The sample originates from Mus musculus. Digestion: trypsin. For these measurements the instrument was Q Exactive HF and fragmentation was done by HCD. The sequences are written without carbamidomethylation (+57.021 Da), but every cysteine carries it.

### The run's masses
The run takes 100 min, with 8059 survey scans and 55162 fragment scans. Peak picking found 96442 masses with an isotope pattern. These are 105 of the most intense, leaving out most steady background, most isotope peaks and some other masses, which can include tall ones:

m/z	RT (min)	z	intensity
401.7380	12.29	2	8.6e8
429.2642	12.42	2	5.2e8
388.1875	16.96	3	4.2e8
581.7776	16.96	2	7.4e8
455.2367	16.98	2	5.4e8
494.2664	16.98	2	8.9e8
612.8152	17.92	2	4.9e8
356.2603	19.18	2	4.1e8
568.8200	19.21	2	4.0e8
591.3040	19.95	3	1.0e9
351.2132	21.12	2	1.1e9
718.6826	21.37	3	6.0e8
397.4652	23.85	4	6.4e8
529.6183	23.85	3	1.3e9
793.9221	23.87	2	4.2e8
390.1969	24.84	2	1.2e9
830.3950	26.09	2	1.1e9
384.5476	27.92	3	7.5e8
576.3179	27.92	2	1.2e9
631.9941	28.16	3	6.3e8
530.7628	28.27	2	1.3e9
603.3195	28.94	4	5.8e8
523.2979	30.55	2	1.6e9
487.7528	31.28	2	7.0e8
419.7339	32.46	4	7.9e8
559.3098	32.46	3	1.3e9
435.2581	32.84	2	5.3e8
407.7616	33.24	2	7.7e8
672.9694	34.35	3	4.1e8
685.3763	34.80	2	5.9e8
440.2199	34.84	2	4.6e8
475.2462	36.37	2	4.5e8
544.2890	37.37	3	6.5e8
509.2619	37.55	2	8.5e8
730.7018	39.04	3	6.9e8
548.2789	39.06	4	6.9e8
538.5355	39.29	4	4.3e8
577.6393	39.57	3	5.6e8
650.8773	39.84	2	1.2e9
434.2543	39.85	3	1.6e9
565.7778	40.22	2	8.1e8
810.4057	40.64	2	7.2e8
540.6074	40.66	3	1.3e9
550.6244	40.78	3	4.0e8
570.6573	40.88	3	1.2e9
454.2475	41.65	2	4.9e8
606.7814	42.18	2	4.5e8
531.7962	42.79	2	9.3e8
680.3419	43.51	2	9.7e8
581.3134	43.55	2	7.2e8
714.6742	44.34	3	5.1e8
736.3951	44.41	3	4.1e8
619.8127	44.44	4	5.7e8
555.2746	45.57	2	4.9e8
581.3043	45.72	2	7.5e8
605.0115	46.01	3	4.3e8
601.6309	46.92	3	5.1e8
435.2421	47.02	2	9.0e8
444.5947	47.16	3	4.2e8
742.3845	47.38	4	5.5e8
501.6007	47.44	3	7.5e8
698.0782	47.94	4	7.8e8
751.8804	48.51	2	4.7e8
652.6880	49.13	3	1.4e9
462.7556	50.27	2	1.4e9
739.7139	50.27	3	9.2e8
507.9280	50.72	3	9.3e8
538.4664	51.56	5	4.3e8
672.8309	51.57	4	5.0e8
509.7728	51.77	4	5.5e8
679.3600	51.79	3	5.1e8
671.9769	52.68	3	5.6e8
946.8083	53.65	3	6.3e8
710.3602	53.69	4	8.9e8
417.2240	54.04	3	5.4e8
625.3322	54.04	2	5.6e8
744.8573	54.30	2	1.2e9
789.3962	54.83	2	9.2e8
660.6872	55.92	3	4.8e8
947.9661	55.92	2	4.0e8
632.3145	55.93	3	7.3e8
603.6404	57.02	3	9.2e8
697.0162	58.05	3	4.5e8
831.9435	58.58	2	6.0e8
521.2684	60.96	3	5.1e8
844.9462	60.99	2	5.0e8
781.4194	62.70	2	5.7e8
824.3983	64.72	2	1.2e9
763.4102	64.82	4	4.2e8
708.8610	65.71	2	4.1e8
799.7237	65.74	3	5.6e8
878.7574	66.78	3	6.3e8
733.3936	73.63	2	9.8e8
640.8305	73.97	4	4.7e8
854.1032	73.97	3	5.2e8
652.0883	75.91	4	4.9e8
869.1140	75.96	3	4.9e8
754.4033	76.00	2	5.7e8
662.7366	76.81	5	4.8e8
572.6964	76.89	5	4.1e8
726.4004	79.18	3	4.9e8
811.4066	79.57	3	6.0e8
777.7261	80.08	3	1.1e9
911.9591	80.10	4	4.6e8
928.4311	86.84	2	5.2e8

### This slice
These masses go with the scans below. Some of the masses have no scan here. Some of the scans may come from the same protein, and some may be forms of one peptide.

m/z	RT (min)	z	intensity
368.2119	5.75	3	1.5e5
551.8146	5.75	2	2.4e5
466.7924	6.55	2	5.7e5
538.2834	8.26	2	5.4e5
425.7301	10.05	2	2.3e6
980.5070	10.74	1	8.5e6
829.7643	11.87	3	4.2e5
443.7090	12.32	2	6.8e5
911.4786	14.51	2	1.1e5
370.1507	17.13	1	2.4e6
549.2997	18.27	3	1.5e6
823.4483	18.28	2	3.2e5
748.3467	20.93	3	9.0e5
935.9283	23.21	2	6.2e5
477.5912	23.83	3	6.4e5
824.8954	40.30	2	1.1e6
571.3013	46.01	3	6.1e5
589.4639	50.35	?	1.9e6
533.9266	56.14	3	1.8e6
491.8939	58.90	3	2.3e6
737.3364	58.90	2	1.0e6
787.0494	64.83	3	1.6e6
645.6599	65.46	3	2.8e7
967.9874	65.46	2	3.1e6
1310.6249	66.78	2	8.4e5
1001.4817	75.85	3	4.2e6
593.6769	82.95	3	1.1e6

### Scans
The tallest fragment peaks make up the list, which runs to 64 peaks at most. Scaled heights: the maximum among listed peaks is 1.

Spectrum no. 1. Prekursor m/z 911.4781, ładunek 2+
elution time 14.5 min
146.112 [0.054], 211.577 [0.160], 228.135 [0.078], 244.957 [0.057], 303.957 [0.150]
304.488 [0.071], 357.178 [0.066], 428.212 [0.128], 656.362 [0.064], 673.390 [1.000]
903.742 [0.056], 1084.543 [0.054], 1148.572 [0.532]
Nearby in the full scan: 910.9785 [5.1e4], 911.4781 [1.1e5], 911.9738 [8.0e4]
Proposed sequence: no reliable match

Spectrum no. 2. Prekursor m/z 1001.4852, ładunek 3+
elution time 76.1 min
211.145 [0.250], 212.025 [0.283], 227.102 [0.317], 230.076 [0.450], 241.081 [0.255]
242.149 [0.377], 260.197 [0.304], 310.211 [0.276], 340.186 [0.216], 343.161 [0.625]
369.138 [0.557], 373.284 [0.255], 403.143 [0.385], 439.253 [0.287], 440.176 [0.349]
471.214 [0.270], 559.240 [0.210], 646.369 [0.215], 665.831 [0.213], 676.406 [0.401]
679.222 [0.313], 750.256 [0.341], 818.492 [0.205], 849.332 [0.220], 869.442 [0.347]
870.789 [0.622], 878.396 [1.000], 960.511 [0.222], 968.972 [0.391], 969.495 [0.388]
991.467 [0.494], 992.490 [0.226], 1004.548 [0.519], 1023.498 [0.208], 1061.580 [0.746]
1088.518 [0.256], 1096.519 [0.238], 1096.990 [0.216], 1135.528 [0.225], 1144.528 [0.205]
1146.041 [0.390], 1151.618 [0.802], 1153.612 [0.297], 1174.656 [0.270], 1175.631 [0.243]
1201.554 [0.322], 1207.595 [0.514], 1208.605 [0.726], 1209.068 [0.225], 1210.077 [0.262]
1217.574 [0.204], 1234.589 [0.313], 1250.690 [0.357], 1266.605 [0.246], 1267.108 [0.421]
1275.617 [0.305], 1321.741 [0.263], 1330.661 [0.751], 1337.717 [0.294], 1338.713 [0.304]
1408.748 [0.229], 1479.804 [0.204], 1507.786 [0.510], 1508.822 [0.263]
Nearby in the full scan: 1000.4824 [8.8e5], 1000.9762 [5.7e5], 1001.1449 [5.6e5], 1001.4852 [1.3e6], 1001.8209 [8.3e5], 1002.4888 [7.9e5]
Proposed sequence: NDLQLQVQSEADSLADAEERCEQLIK
ID confidence: 90%
Fragment ions:
* 230.076 = b2
* 260.197 = y2
* 343.161 = b3
* 373.284 = y3
* 403.143 = internal-SEAD
* 471.214 = b4
* 1096.519 = y19^2
* 1146.041 = y20^2
* 1201.554 = y21-NH3^2
* 1208.605 = b11-H2O
* 1210.077 = y21^2
* 1266.605 = y22^2
* 1267.108 = y22^2 isotope
* 1275.617 = y10
* 1330.661 = y23^2

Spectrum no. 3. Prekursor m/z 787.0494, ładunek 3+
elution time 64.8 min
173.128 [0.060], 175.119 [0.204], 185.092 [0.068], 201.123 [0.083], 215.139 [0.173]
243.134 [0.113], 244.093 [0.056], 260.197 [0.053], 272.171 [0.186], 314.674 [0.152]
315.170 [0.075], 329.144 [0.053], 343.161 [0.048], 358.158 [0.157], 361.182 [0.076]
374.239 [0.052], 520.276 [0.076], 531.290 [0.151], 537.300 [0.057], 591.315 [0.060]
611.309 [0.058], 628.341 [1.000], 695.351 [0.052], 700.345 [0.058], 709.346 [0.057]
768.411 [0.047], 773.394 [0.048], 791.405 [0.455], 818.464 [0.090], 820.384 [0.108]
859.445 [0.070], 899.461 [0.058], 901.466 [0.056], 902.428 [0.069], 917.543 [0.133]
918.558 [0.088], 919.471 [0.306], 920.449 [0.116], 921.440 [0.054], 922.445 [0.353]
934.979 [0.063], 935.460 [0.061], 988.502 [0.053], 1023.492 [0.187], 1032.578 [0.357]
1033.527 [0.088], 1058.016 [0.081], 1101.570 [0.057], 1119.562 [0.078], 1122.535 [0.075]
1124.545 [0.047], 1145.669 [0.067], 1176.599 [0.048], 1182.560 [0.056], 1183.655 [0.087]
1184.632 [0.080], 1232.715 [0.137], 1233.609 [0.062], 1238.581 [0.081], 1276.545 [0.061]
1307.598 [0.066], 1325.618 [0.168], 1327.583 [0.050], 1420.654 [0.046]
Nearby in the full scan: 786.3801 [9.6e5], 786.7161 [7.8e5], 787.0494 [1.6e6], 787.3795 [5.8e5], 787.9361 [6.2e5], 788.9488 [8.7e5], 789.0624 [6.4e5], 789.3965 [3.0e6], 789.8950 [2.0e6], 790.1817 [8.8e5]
Proposed sequence: IEDMAM[Oxidation]MTHLHEPGVLYNLK as its M+1 isotope
ID confidence: 35%
Other possibilities: IEDMAMM[Oxidation]THLHEPGVLYNLK as its M+1 isotope, 35%; IEDM[Oxidation]AMMTHLHEPGVLYNLK as its M+1 isotope, 10%
The site of the modification is ambiguous.
Fragment ions (best match):
* 215.139 = a2
* 243.134 = b2
* 260.197 = y2
* 358.158 = b3
* 374.239 = y3
* 520.276 = y4-NH3
* 537.300 = y4
* 902.428 = b16-H2O^2
* 935.460 = y16^2
* 1032.578 = y9

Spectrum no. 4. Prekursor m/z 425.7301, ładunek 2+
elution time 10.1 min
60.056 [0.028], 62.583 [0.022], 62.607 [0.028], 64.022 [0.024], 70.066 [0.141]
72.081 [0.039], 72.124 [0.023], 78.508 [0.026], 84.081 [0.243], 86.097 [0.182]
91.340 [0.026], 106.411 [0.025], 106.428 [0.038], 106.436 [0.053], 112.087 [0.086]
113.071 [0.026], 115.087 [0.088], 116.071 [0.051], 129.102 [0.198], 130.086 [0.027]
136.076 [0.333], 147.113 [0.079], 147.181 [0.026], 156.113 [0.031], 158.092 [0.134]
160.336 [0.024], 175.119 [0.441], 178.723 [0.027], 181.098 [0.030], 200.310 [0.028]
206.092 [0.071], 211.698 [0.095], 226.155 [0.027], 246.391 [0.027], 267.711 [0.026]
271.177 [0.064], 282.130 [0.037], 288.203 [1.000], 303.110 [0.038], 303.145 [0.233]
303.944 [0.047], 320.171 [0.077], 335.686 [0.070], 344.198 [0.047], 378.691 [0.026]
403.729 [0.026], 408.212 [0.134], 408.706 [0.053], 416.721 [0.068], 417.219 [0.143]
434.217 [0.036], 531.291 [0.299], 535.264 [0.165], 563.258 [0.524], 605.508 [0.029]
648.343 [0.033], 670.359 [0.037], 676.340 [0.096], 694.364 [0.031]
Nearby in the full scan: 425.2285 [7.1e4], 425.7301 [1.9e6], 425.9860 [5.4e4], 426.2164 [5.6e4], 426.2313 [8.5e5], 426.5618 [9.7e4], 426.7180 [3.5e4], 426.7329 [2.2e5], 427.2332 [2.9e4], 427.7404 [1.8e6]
Proposed sequence: YRGGEIR
ID confidence: 95%
Fragment ions:
* 86.097 = imm(L/I)
* 112.087 = imm(R-NH3)
* 136.076 = imm(Y)
* 158.092 = y1-NH3
* 175.119 = y1
* 271.177 = y2-NH3
* 282.130 = b5^2
* 288.203 = y2
* 303.145 = b2-NH3
* 320.171 = b2
* 335.686 = y6-NH3^2
* 344.198 = y6^2
* 416.721 = parent-H2O^2
* 417.219 = parent-NH3^2
* 434.217 = b4
* 531.291 = y5
* 535.264 = a5
* 563.258 = b5
* 648.343 = a6
* 670.359 = y6-NH3
* 676.340 = b6

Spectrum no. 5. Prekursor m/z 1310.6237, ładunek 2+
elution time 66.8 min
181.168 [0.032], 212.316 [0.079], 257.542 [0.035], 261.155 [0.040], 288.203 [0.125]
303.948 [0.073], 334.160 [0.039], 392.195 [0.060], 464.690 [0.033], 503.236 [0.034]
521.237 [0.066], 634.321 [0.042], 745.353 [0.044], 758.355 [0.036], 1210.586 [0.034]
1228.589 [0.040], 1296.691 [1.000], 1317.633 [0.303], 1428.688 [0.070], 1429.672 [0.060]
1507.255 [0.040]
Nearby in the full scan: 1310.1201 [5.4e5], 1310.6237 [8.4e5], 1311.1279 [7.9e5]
Proposed sequence: ELEEISERLEEAGGATSAQVEMNK
ID confidence: 60%
Fragment ions:
* 261.155 = y2
* 392.195 = y3
* 521.237 = y4
* 1210.586 = b10-H2O
* 1228.589 = b10
* 1428.688 = b12

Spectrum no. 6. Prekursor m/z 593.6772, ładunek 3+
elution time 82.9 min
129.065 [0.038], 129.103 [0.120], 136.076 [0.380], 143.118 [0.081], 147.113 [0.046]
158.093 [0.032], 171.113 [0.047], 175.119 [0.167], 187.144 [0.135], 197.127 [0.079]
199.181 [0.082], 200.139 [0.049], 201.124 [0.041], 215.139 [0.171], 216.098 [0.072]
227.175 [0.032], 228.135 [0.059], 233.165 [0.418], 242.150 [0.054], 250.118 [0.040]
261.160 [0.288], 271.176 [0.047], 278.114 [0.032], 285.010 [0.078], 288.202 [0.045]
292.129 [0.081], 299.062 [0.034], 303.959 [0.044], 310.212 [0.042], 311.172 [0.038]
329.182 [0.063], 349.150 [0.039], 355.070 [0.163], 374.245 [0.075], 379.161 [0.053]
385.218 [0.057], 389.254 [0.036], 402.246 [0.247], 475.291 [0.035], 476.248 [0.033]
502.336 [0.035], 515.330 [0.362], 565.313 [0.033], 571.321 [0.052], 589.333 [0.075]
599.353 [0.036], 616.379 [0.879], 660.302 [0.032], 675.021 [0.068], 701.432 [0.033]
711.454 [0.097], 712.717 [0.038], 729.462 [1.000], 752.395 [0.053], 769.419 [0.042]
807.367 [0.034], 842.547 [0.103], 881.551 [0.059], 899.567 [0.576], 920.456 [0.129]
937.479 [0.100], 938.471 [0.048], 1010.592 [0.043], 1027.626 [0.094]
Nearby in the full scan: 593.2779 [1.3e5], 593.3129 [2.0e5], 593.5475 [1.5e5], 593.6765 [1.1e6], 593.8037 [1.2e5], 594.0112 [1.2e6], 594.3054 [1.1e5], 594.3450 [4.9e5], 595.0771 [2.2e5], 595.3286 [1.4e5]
Proposed sequence: FLITNYQGILTLNIR
ID confidence: 99%
Fragment ions:
* 136.076 = imm(Y)
* 143.118 = internal-GI-CO
* 158.093 = y1-NH3
* 171.113 = internal-GI
* 175.119 = y1
* 187.144 = internal-IT-CO
* 197.127 = internal-IT-H2O
* 199.181 = internal-LI-CO
* 200.139 = internal-LN-CO
* 215.139 = internal-IT
* 216.098 = internal-TN
* 227.175 = internal-LI
* 228.135 = internal-LN
* 233.165 = a2
* 250.118 = internal-NY-CO
* 261.160 = b2
* 271.176 = y2-NH3
* 278.114 = internal-NY
* 288.202 = y2
* 292.129 = internal-YQ
* 311.172 = internal-ITN-H2O
* 329.182 = internal-ITN
* 349.150 = internal-YQG
* 374.245 = b3
* 379.161 = internal-TNY
* 385.218 = y3-NH3
* 402.246 = y3
* 475.291 = b4
* 515.330 = y4
* 571.321 = b5-H2O
* 589.333 = b5
* 599.353 = y5-NH3
* 616.379 = y5
* 711.454 = y6-H2O
* 729.462 = y6
* 752.395 = b6
* 842.547 = y7
* 881.551 = y8-H2O
* 899.567 = y8
* 920.456 = b8-NH3
* 937.479 = b8
* 1010.592 = y9-NH3
* 1027.626 = y9

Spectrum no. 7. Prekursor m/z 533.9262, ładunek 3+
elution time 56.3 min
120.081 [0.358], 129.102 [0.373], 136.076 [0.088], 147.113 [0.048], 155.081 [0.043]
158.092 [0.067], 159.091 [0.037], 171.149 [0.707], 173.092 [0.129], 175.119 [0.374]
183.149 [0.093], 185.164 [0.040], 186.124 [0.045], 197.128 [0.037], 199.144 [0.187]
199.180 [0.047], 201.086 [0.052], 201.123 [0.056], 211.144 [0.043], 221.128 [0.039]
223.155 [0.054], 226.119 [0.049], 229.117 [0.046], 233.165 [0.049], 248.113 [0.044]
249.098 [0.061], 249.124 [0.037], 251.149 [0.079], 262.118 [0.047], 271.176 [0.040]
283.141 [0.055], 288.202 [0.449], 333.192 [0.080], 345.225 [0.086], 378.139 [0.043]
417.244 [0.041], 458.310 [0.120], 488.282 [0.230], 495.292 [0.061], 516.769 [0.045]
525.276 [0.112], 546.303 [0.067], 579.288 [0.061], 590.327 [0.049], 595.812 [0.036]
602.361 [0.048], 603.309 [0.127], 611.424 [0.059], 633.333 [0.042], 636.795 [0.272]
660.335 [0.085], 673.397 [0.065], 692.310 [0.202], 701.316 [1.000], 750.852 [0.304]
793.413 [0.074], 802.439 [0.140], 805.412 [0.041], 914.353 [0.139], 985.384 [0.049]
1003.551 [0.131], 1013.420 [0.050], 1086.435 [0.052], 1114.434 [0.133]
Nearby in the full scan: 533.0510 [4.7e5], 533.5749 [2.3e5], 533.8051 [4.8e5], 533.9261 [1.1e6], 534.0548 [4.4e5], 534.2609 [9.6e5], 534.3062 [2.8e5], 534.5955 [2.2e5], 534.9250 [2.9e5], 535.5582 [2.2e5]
Proposed sequence: no confident match

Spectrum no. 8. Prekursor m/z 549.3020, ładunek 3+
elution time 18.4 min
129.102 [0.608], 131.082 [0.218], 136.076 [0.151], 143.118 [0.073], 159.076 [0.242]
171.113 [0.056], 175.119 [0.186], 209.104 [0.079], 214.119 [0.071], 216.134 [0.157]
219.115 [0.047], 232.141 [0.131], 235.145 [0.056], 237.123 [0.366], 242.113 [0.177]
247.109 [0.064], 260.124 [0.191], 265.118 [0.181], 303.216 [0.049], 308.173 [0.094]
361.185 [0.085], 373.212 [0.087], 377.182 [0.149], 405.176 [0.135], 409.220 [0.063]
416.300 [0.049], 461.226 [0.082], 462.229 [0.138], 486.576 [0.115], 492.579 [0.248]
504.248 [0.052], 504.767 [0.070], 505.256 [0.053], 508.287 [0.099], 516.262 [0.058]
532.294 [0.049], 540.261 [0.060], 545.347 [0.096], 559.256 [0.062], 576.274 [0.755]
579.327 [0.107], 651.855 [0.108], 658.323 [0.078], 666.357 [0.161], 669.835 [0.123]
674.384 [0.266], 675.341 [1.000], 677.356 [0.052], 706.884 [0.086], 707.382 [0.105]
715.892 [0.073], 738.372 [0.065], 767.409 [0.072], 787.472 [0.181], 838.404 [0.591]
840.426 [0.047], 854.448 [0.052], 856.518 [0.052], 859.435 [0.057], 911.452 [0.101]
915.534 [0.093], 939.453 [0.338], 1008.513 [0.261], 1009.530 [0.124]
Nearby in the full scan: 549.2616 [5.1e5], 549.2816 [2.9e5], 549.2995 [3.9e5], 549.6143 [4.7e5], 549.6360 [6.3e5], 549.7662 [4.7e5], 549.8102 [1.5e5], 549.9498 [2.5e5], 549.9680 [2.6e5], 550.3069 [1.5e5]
Proposed sequence: SKQASTQQIEELKR
ID confidence: 99%
Fragment ions:
* 175.119 = y1
* 216.134 = b2
* 303.216 = y2
* 416.300 = y3
* 545.347 = y4
* 651.855 = y11^2
* 674.384 = y5
* 706.884 = y12-H2O^2
* 707.382 = y12-NH3^2
* 715.892 = y12^2
* 787.472 = y6
* 859.435 = b8
* 915.534 = y7
Probably co-isolated: SATYVNTEGR (2+), giving b2 159.076, y2 232.141, b3 260.124, y3 361.185, y5 576.274, y8 939.453

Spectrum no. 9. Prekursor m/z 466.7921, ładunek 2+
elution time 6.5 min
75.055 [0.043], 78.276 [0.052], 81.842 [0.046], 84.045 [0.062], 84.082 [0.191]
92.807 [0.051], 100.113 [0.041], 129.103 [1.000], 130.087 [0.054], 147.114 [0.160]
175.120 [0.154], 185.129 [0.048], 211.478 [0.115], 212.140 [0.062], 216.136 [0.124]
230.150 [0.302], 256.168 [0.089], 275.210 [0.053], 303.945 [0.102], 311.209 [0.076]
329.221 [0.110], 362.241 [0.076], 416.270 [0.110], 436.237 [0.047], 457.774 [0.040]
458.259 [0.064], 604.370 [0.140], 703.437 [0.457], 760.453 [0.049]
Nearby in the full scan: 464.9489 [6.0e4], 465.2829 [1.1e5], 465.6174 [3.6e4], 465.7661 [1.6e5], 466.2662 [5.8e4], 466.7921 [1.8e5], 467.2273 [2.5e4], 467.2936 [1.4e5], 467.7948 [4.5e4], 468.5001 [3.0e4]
Proposed sequence: TKVEISKK
ID confidence: 99%
Fragment ions:
* 84.045 = imm(E-H2O)
* 84.082 = imm(K-NH3)
* 129.103 = y1-H2O
* 130.087 = y1-NH3
* 147.114 = y1
* 212.140 = b2-H2O
* 216.136 = internal-SK
* 230.150 = b2
* 275.210 = y2
* 311.209 = b3-H2O
* 329.221 = b3
* 362.241 = y3
* 416.270 = y7^2
* 458.259 = b4
* 604.370 = y5
* 703.437 = y6

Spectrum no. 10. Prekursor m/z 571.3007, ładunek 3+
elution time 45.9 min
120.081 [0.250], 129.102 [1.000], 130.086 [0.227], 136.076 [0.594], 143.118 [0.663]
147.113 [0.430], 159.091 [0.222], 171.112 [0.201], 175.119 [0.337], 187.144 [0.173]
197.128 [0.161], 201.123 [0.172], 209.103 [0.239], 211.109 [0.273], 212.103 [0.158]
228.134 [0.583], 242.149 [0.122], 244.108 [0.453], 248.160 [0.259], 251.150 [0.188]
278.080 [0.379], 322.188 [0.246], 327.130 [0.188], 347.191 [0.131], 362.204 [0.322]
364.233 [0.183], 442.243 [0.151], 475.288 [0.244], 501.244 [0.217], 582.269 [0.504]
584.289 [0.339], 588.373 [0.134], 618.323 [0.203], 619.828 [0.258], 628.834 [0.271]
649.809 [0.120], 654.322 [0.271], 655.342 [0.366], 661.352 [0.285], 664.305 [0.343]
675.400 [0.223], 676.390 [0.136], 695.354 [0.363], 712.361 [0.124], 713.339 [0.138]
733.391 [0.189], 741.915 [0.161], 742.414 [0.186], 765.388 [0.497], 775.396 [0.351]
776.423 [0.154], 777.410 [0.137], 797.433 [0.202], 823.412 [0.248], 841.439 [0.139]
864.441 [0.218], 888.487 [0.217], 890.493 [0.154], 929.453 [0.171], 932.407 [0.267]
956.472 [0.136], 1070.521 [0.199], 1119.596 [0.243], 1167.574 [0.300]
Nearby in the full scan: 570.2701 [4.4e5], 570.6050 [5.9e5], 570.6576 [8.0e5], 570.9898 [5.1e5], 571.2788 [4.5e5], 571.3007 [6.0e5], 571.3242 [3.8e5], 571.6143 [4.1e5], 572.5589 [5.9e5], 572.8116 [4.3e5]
Proposed sequence: AHIMEIQLNGGTVAEK as its M+1 isotope
ID confidence: 99%
Fragment ions:
* 129.102 = y1-H2O
* 130.086 = y1-NH3
* 147.113 = y1
* 209.103 = b2
* 322.188 = b3
* 347.191 = y3
* 582.269 = b5
* 661.352 = y7
* 695.354 = b6
* 775.396 = y8
* 823.412 = b7
* 888.487 = y9

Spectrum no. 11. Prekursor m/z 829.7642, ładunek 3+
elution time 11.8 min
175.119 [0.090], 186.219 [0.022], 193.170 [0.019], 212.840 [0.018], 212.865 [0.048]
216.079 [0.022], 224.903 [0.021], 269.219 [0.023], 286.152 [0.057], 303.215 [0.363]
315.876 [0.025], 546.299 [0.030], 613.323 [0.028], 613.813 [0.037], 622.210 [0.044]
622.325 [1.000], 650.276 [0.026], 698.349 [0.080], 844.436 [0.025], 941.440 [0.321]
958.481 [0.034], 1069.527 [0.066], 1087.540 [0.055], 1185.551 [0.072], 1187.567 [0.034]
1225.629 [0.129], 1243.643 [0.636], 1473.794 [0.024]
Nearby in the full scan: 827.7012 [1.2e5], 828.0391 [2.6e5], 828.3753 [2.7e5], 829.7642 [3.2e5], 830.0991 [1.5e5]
Proposed sequence: EYGPSTEPLLLLEEIEKENKR
ID confidence: 35%
Fragment ions:
* 175.119 = y1
* 303.215 = y2
* 546.299 = y4
* 1069.527 = b10-H2O
* 1087.540 = b10

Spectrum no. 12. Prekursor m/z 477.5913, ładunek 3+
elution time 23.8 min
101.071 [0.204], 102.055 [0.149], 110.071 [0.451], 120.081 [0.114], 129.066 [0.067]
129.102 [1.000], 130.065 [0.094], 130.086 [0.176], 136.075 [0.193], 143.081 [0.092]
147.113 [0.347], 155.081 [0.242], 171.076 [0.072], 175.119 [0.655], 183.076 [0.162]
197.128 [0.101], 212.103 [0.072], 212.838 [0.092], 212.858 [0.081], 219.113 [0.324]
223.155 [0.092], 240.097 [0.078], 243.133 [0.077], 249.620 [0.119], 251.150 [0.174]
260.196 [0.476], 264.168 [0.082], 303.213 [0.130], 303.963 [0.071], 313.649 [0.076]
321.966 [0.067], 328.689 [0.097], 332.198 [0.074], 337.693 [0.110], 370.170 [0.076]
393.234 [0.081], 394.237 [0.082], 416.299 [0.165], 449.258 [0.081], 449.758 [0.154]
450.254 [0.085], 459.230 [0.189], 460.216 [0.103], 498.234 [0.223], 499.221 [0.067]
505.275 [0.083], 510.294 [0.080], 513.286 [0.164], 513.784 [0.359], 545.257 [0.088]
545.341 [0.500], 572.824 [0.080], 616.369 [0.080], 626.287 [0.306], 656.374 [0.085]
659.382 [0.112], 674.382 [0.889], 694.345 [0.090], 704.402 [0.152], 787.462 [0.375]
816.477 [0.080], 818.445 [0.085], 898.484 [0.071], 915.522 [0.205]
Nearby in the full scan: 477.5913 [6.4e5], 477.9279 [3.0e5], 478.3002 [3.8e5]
Relative to scan 8, this peptide measures about 215.13 Da lighter. Recurring here: that scan's y1, y2, y3, y4, y5, y6 and y7.
Proposed sequence: QASTQQIEELKR
ID confidence: 99%
Fragment ions:
* 101.071 = a1
* 102.055 = imm(E)
* 175.119 = y1
* 183.076 = b2-NH3
* 243.133 = internal-IE
* 264.168 = y4-H2O^2
* 303.213 = y2
* 328.689 = y5-H2O^2
* 337.693 = y5^2
* 370.170 = b4-H2O
* 394.237 = y6^2
* 416.299 = y3
* 449.258 = y7-H2O^2
* 449.758 = y7-NH3^2
* 498.234 = b5-H2O
* 499.221 = b5-NH3
* 513.286 = y8-H2O^2
* 513.784 = y8-NH3^2
* 545.341 = y4
* 572.824 = y9^2
* 626.287 = b6-H2O
* 656.374 = y5-H2O
* 674.382 = y5
* 787.462 = y6
* 898.484 = y7-NH3
* 915.522 = y7

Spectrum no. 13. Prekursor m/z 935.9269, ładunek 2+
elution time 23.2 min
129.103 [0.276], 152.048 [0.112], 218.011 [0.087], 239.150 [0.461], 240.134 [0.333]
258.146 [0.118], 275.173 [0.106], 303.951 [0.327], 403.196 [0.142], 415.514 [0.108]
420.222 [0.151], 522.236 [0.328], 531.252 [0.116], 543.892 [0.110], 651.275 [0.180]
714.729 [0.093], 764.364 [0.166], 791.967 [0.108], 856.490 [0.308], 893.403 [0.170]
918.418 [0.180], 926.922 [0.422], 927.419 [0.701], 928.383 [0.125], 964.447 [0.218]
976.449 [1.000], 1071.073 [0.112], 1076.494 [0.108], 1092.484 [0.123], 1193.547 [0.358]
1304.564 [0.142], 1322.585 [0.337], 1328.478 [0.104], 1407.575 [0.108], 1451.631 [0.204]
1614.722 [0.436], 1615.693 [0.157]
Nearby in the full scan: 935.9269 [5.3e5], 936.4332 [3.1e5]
Proposed sequence: QKYEETQAELESCQK
ID confidence: 99%
Fragment ions:
* 129.103 = y1-H2O
* 239.150 = b2-H2O
* 240.134 = b2-NH3
* 258.146 = y2-NH3
* 275.173 = y2
* 403.196 = b3-NH3
* 420.222 = b3
* 522.236 = y4
* 531.252 = b4-H2O
* 651.275 = y5
* 764.364 = y6
* 893.403 = y7
* 926.922 = parent-H2O^2
* 927.419 = parent-NH3^2
* 964.447 = y8
* 1092.484 = y9
* 1193.547 = y10
* 1304.564 = y11-H2O
* 1322.585 = y11
* 1451.631 = y12
* 1614.722 = y13

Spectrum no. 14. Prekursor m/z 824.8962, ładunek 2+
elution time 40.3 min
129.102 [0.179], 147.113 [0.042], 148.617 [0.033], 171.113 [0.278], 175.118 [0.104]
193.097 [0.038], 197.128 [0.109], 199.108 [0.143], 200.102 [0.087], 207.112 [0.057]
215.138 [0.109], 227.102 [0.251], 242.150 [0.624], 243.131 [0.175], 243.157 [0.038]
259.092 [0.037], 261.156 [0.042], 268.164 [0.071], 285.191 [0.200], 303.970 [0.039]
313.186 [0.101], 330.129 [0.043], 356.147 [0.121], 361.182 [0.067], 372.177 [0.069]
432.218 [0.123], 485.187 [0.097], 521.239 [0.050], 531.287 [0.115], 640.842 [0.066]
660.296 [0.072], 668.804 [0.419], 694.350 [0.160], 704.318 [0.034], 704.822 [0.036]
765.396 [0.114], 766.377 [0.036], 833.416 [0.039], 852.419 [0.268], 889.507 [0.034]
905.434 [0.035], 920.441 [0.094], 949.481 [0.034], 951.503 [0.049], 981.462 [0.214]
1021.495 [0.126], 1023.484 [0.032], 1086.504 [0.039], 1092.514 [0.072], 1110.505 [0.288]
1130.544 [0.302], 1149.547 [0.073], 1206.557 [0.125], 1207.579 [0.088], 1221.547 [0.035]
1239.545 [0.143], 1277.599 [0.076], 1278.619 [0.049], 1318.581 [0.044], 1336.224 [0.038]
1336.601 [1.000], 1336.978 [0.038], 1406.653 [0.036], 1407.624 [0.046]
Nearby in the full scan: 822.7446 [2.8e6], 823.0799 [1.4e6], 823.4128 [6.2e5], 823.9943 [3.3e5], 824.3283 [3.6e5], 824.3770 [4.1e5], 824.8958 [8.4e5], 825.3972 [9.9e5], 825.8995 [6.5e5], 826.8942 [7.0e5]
Proposed sequence: LEEAGGATSAQIEMNK
ID confidence: 90%
Fragment ions:
* 129.102 = y1-H2O
* 147.113 = y1
* 215.138 = a2
* 243.131 = b2
* 261.156 = y2
* 372.177 = b3
* 521.239 = y4
* 833.416 = y7
* 920.441 = y8
* 1021.495 = y9
* 1092.514 = y10
* 1149.547 = y11
* 1206.557 = y12
* 1277.599 = y13
* 1406.653 = y14
Probably co-isolated: LGAAPEEESAYVAGER (2+), giving b2 171.113, y1 175.118, b3 242.150, b4 313.186, y3 361.182, y4 432.218, y5 531.287, y6 694.350, y8 852.419, y9 981.462, y10 1110.505, y11 1239.545, y12 1336.601

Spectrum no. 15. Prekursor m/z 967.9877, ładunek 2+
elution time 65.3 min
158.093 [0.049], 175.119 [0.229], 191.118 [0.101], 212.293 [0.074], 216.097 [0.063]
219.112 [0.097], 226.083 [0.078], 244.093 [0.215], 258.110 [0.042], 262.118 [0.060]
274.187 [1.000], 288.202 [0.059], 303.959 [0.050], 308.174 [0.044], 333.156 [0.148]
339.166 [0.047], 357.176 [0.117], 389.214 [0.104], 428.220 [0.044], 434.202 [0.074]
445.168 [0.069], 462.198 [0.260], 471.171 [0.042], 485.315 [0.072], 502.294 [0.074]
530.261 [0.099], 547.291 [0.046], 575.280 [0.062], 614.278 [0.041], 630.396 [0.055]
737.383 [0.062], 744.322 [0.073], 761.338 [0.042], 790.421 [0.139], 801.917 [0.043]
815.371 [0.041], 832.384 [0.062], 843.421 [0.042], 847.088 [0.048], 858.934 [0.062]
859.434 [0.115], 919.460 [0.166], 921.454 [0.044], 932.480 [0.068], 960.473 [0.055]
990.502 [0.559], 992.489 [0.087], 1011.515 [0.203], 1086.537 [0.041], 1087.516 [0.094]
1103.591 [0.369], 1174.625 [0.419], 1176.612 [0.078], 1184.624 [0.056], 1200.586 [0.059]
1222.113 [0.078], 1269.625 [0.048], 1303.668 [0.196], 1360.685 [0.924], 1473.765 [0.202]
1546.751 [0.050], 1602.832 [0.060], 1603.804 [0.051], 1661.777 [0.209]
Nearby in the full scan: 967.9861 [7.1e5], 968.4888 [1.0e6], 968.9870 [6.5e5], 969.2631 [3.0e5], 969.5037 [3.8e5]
Proposed sequence: AFNELGEALAECKLDVR
ID confidence: 99%
Fragment ions:
* 158.093 = y1-NH3
* 175.119 = y1
* 191.118 = a2
* 216.097 = internal-NE-CO
* 219.112 = b2
* 226.083 = internal-NE-H2O
* 244.093 = internal-NE
* 258.110 = internal-GEA
* 262.118 = internal-FN
* 274.187 = y2
* 333.156 = b3
* 339.166 = internal-NEL-H2O
* 357.176 = internal-NEL
* 389.214 = y3
* 434.202 = a4
* 445.168 = b4-NH3
* 462.198 = b4
* 502.294 = y4
* 547.291 = a5
* 575.280 = b5
* 630.396 = y5
* 737.383 = y13^2
* 744.322 = b7-NH3
* 761.338 = b7
* 790.421 = y6
* 801.917 = y14^2
* 832.384 = b8
* 858.934 = y15^2
* 859.434 = y15^2 isotope
* 919.460 = y7
* 932.480 = y16^2
* 990.502 = y8
* 1103.591 = y9
* 1174.625 = y10
* 1303.668 = y11
* 1360.685 = y12
* 1473.765 = y13
* 1546.751 = b14
* 1602.832 = y14
* 1661.777 = b15

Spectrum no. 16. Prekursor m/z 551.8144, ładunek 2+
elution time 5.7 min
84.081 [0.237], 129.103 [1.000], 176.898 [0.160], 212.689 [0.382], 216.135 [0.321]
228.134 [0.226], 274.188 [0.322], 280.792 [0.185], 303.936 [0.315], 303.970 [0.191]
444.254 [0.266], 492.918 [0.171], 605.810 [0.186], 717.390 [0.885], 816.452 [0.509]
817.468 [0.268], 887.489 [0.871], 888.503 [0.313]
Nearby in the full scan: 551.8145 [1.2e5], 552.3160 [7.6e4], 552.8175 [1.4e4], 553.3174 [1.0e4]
Proposed sequence: SKAVGEKEVR
ID confidence: 90%
Fragment ions:
* 84.081 = imm(K-NH3)
* 216.135 = b2
* 228.134 = internal-AVG
* 274.188 = y2
* 444.254 = y8^2
* 717.390 = y6
* 816.452 = y7
* 887.489 = y8

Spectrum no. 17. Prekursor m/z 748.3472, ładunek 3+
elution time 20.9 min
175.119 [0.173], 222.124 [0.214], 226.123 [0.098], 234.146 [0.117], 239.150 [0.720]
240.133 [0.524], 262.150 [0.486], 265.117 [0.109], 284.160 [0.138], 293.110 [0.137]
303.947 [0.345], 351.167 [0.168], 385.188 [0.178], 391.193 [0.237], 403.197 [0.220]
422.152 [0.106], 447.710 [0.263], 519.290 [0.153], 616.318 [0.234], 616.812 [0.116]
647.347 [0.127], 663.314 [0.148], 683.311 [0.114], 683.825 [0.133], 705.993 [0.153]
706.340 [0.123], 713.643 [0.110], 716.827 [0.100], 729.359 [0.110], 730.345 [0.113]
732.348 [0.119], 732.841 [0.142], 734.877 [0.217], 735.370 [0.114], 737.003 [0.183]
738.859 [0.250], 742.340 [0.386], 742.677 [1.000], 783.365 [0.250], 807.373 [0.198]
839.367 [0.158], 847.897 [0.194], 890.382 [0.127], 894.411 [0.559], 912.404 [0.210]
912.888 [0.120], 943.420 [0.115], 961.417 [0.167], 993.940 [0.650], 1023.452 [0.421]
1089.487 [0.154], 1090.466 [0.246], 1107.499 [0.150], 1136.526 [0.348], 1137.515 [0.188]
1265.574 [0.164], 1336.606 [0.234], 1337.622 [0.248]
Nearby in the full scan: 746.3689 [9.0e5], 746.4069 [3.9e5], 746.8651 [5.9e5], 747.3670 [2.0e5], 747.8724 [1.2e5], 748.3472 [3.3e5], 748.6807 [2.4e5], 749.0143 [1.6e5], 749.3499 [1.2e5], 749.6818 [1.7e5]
Compared with scan 13, this peptide measures about 372.18 Da heavier. Moved by the same mass: that scan's y2 to 647.347 (y5 here), y4 to 894.411 (y7 here), y5 to 1023.452 (y8 here), y6 to 1136.526 (y9 here), y7 to 1265.574 (y10 here).
Proposed sequence: QKYEETQAELESCQKESR
ID confidence: 99%
Fragment ions:
* 175.119 = y1
* 239.150 = b2-H2O
* 240.133 = b2-NH3
* 262.150 = y2
* 391.193 = y3
* 403.197 = b3-NH3
* 422.152 = internal-YEE
* 447.710 = y7^2
* 519.290 = y4
* 647.347 = y5
* 732.841 = y12^2
* 742.340 = parent-H2O^3
* 742.677 = parent-NH3^3
* 783.365 = y13^2
* 807.373 = y6
* 839.367 = y14-NH3^2
* 847.897 = y14^2
* 890.382 = b7-NH3
* 894.411 = y7
* 912.404 = y15^2
* 961.417 = b8-NH3
* 993.940 = y16^2
* 1023.452 = y8
* 1089.487 = b9-H2O
* 1090.466 = b9-NH3
* 1107.499 = b9
* 1136.526 = y9
* 1265.574 = y10
* 1336.606 = y11

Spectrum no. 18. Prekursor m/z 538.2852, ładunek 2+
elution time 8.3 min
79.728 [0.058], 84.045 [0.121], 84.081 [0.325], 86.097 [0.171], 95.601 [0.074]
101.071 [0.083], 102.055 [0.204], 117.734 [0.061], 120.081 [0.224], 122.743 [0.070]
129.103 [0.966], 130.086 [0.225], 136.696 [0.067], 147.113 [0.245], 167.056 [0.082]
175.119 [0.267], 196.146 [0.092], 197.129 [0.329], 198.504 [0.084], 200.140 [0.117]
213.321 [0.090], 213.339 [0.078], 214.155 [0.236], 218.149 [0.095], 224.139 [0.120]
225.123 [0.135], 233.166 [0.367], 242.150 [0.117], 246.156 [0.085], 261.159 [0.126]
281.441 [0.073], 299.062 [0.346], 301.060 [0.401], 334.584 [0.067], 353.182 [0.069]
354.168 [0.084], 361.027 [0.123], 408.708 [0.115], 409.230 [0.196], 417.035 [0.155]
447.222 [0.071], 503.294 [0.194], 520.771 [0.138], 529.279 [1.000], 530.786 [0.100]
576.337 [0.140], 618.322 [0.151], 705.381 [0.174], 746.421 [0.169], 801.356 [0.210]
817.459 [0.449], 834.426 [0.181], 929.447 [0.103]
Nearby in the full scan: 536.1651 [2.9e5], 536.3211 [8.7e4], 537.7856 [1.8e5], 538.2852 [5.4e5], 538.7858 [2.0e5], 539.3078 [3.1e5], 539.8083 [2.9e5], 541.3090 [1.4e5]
Proposed sequence: QLEEETKAK
ID confidence: 99%
Fragment ions:
* 84.045 = imm(E-H2O)
* 84.081 = imm(K-NH3)
* 86.097 = imm(L/I)
* 101.071 = a1
* 102.055 = imm(E)
* 129.103 = y1-H2O
* 130.086 = y1-NH3
* 147.113 = y1
* 200.140 = y2-H2O
* 214.155 = a2
* 218.149 = y2
* 224.139 = b2-H2O
* 225.123 = b2-NH3
* 242.150 = b2
* 353.182 = b3-H2O
* 354.168 = b3-NH3
* 408.708 = y7-H2O^2
* 529.279 = parent-H2O^2
* 576.337 = y5
* 705.381 = y6
* 834.426 = y7
* 929.447 = b8

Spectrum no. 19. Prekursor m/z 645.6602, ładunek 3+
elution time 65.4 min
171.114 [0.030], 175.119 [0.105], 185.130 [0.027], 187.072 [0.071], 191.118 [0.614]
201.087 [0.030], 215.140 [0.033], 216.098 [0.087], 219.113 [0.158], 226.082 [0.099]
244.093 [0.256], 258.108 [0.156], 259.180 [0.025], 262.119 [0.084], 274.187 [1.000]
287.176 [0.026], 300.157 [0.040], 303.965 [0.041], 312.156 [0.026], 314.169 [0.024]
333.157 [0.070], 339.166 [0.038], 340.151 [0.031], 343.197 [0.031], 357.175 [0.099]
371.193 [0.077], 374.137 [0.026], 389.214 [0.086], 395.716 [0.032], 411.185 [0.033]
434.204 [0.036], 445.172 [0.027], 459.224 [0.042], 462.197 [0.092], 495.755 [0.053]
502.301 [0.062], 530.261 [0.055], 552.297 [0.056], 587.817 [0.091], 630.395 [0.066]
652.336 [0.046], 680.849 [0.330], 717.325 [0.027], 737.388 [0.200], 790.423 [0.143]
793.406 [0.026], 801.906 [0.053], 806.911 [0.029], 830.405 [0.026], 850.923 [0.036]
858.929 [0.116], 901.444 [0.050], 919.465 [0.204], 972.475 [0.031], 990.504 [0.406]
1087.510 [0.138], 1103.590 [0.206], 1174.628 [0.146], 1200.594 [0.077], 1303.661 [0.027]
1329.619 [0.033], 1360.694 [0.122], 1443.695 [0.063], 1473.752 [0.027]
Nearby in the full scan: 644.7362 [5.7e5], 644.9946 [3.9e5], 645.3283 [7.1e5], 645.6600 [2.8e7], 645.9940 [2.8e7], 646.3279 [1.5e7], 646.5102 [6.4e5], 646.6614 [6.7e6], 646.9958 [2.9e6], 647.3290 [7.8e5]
The same neutral mass as scan 15, at another charge and at about the same time. The peaks in common include scan 15's y9, y10, y11, y12, y13, y13^2, y14^2 and y15^2.
Proposed sequence: AFNELGEALAECKLDVR
ID confidence: 99%
Fragment ions:
* 171.114 = internal-LG
* 175.119 = y1
* 185.130 = internal-AL
* 187.072 = internal-GE
* 191.118 = a2
* 201.087 = internal-EA
* 216.098 = internal-NE-CO
* 219.113 = b2
* 226.082 = internal-NE-H2O
* 244.093 = internal-NE
* 258.108 = internal-GEA
* 262.119 = internal-FN
* 274.187 = y2
* 300.157 = internal-ELG
* 314.169 = internal-EAL
* 333.157 = b3
* 339.166 = internal-NEL-H2O
* 357.175 = internal-NEL
* 371.193 = internal-LGEA
* 389.214 = y3
* 395.716 = y6^2
* 434.204 = a4
* 445.172 = b4-NH3
* 462.197 = b4
* 495.755 = y8^2
* 502.301 = y4
* 552.297 = y9^2
* 587.817 = y10^2
* 630.395 = y5
* 652.336 = y11^2
* 680.849 = y12^2
* 737.388 = y13^2
* 790.423 = y6
* 793.406 = y14-NH3^2
* 801.906 = y14^2
* 858.929 = y15^2
* 901.444 = y7-H2O
* 919.465 = y7
* 990.504 = y8
* 1103.590 = y9
* 1174.628 = y10
* 1303.661 = y11
* 1360.694 = y12
* 1473.752 = y13

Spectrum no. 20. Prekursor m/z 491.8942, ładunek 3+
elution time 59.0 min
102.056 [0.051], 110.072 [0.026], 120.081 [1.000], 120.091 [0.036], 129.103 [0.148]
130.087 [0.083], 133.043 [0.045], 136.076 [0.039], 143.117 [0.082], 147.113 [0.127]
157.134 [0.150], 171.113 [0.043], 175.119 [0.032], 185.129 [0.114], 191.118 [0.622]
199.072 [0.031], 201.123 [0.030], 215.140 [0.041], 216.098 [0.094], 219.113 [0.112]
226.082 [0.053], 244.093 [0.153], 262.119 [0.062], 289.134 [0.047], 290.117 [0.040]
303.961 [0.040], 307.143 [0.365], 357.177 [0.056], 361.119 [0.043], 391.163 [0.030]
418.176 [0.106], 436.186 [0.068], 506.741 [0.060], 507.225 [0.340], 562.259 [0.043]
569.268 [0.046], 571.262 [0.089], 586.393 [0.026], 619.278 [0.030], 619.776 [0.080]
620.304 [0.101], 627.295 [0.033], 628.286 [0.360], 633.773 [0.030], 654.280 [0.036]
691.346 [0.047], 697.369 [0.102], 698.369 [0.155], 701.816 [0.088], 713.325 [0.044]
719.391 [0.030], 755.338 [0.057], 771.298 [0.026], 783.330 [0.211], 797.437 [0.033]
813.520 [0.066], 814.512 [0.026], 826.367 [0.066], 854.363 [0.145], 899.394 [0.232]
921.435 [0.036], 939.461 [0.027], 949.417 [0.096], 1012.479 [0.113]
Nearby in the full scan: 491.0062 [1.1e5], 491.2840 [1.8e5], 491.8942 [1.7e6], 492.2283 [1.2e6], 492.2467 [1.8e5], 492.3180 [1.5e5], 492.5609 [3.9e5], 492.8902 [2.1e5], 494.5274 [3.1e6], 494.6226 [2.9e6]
Against scan 19, this peptide measures about 461.30 Da lighter. Recurring here: that scan's b2. Shifted by that mass, divided by the ion's charge: scan 19's y12 to 899.394 (y8 here), y13^2 to 506.741 (y9^2 here), y14^2 to 571.262 (y10^2 here), y15^2 to 628.286 (y11^2 here).
Proposed sequence: AFNELGEALAECK with a sodium ion in place of a proton (+21.982 Da) (unlocalised)
ID confidence: 90%
Fragment ions:
* 102.056 = imm(E)
* 120.081 = imm(F)
* 129.103 = y1-H2O
* 130.087 = y1-NH3
* 133.043 = imm(C(cam))
* 143.117 = internal-LG-CO
* 147.113 = y1
* 157.134 = internal-AL-CO
* 171.113 = internal-LG
* 185.129 = internal-AL
* 191.118 = a2
* 216.098 = internal-NE-CO
* 219.113 = b2
* 226.082 = internal-NE-H2O
* 244.093 = internal-NE
* 262.119 = internal-FN
* 289.134 = y2-H2O
* 290.117 = y2-NH3
* 307.143 = y2
* 357.177 = internal-NEL
* 361.119 = internal-AEC
* 391.163 = internal-FNE
* 418.176 = y3-H2O
* 436.186 = y3
* 506.741 = y9^2
* 507.225 = y4
* 562.259 = y10-H2O^2
* 571.262 = y10^2
* 619.278 = y11-H2O^2
* 619.776 = y11-NH3^2
* 620.304 = y5
* 628.286 = y11^2
* 691.346 = y6
* 701.816 = y12^2
* 755.338 = a7
* 783.330 = b7
* 826.367 = a8
* 854.363 = b8
* 899.394 = y8
* 1012.479 = y9

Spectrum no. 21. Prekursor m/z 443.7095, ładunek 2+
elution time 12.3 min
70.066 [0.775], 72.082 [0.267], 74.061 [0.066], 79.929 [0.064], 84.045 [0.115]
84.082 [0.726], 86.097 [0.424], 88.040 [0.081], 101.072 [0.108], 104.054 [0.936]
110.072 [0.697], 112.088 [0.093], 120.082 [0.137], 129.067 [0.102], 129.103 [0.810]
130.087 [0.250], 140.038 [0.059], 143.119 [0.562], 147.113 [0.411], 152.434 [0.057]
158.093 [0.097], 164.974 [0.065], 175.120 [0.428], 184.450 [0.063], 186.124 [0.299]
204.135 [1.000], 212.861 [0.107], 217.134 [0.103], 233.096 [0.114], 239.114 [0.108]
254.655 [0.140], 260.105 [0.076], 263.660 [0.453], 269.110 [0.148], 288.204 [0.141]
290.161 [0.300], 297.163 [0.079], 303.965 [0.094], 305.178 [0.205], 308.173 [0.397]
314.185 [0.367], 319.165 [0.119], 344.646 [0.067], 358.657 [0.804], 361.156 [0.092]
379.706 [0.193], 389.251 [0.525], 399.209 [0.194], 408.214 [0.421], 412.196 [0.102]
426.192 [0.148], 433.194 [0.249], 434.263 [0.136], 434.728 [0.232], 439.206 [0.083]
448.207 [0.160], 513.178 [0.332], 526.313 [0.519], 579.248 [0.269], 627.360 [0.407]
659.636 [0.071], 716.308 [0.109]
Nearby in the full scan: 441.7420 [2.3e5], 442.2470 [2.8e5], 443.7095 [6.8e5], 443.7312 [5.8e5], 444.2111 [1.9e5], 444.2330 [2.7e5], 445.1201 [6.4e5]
Proposed sequence: GLHMEDGK
ID confidence: 99%
Fragment ions:
* 84.045 = imm(E-H2O)
* 84.082 = imm(K-NH3)
* 86.097 = imm(L/I)
* 88.040 = imm(D)
* 104.054 = imm(M)
* 110.072 = imm(H)
* 129.103 = y1-H2O
* 130.087 = y1-NH3
* 143.119 = a2
* 147.113 = y1
* 186.124 = y2-H2O
* 204.135 = y2
* 290.161 = b3-H2O
* 308.173 = b3
* 319.165 = y3
* 358.657 = y6^2
* 448.207 = y4
* 513.178 = internal-HMED
* 579.248 = y5
* 716.308 = y6

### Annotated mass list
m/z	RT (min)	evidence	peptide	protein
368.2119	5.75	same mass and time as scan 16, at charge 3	SKAVGEKEVR	Ndufa9
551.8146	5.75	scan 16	SKAVGEKEVR	Ndufa9
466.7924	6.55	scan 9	TKVEISKK	Eprs1
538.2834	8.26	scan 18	QLEEETKAK	Myh8
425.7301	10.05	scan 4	YRGGEIR	Uqcrc2
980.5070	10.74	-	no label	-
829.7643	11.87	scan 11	EYGPSTEPLLLLEEIEKENKR (only a guess)	-
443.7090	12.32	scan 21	GLHMEDGK	Rpl3l
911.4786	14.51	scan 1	no label	-
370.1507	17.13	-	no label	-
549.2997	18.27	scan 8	SKQASTQQIEELKR	Myh8
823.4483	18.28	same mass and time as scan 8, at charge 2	SKQASTQQIEELKR	Myh8
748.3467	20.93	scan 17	QKYEETQAELESCQKESR	Myh8
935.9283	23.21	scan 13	QKYEETQAELESCQK	Myh8
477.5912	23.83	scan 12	QASTQQIEELKR	Myh8
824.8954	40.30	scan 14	LEEAGGATSAQIEMNK	Myh4 (or a close relative)
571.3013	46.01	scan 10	AHIMEIQLNGGTVAEK as its M+1 isotope	Rpl3l
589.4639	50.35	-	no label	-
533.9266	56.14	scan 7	no label	-
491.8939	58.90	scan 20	AFNELGEALAECK + a sodium ion in place of a proton (+21.982 Da) (site open)	Mybpc2
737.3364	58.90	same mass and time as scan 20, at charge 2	AFNELGEALAECK with a sodium ion in place of a proton (+21.982 Da) (unlocalised)	Mybpc2
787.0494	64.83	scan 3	IEDMAM[Oxidation]MTHLHEPGVLYNLK as its M+1 isotope (only a guess)	Myh8, if the peptide is right
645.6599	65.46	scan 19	AFNELGEALAECKLDVR	Mybpc2
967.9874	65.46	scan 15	AFNELGEALAECKLDVR	Mybpc2
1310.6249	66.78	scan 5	ELEEISERLEEAGGATSAQVEMNK (uncertain)	Myh8, if the peptide is right
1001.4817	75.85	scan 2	NDLQLQVQSEADSLADAEERCEQLIK	Myh8
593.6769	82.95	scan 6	FLITNYQGILTLNIR	Mybpc2

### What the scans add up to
- Scans 2, 8, 12, 13, 17 and 18: 6 peptides of Myosin-8 (Myh8, P13542). These scans cover residues 888-913, 1307-1329 and 1461-1478 of its 1937 residues. Scans 3 and 5 may belong here too.
- Scans 6, 15, 19 and 20: 3 peptides of Myosin-binding protein C, fast-type (Mybpc2, Q5XKE0). These scans cover residues 1089-1103 and 1117-1133 of its 1136 residues.
- Scans 10 and 21: 2 peptides of Large ribosomal subunit protein uL3-like (Rpl3l, E9PWZ3). These scans cover residues 178-193 and 290-297 of its 407 residues.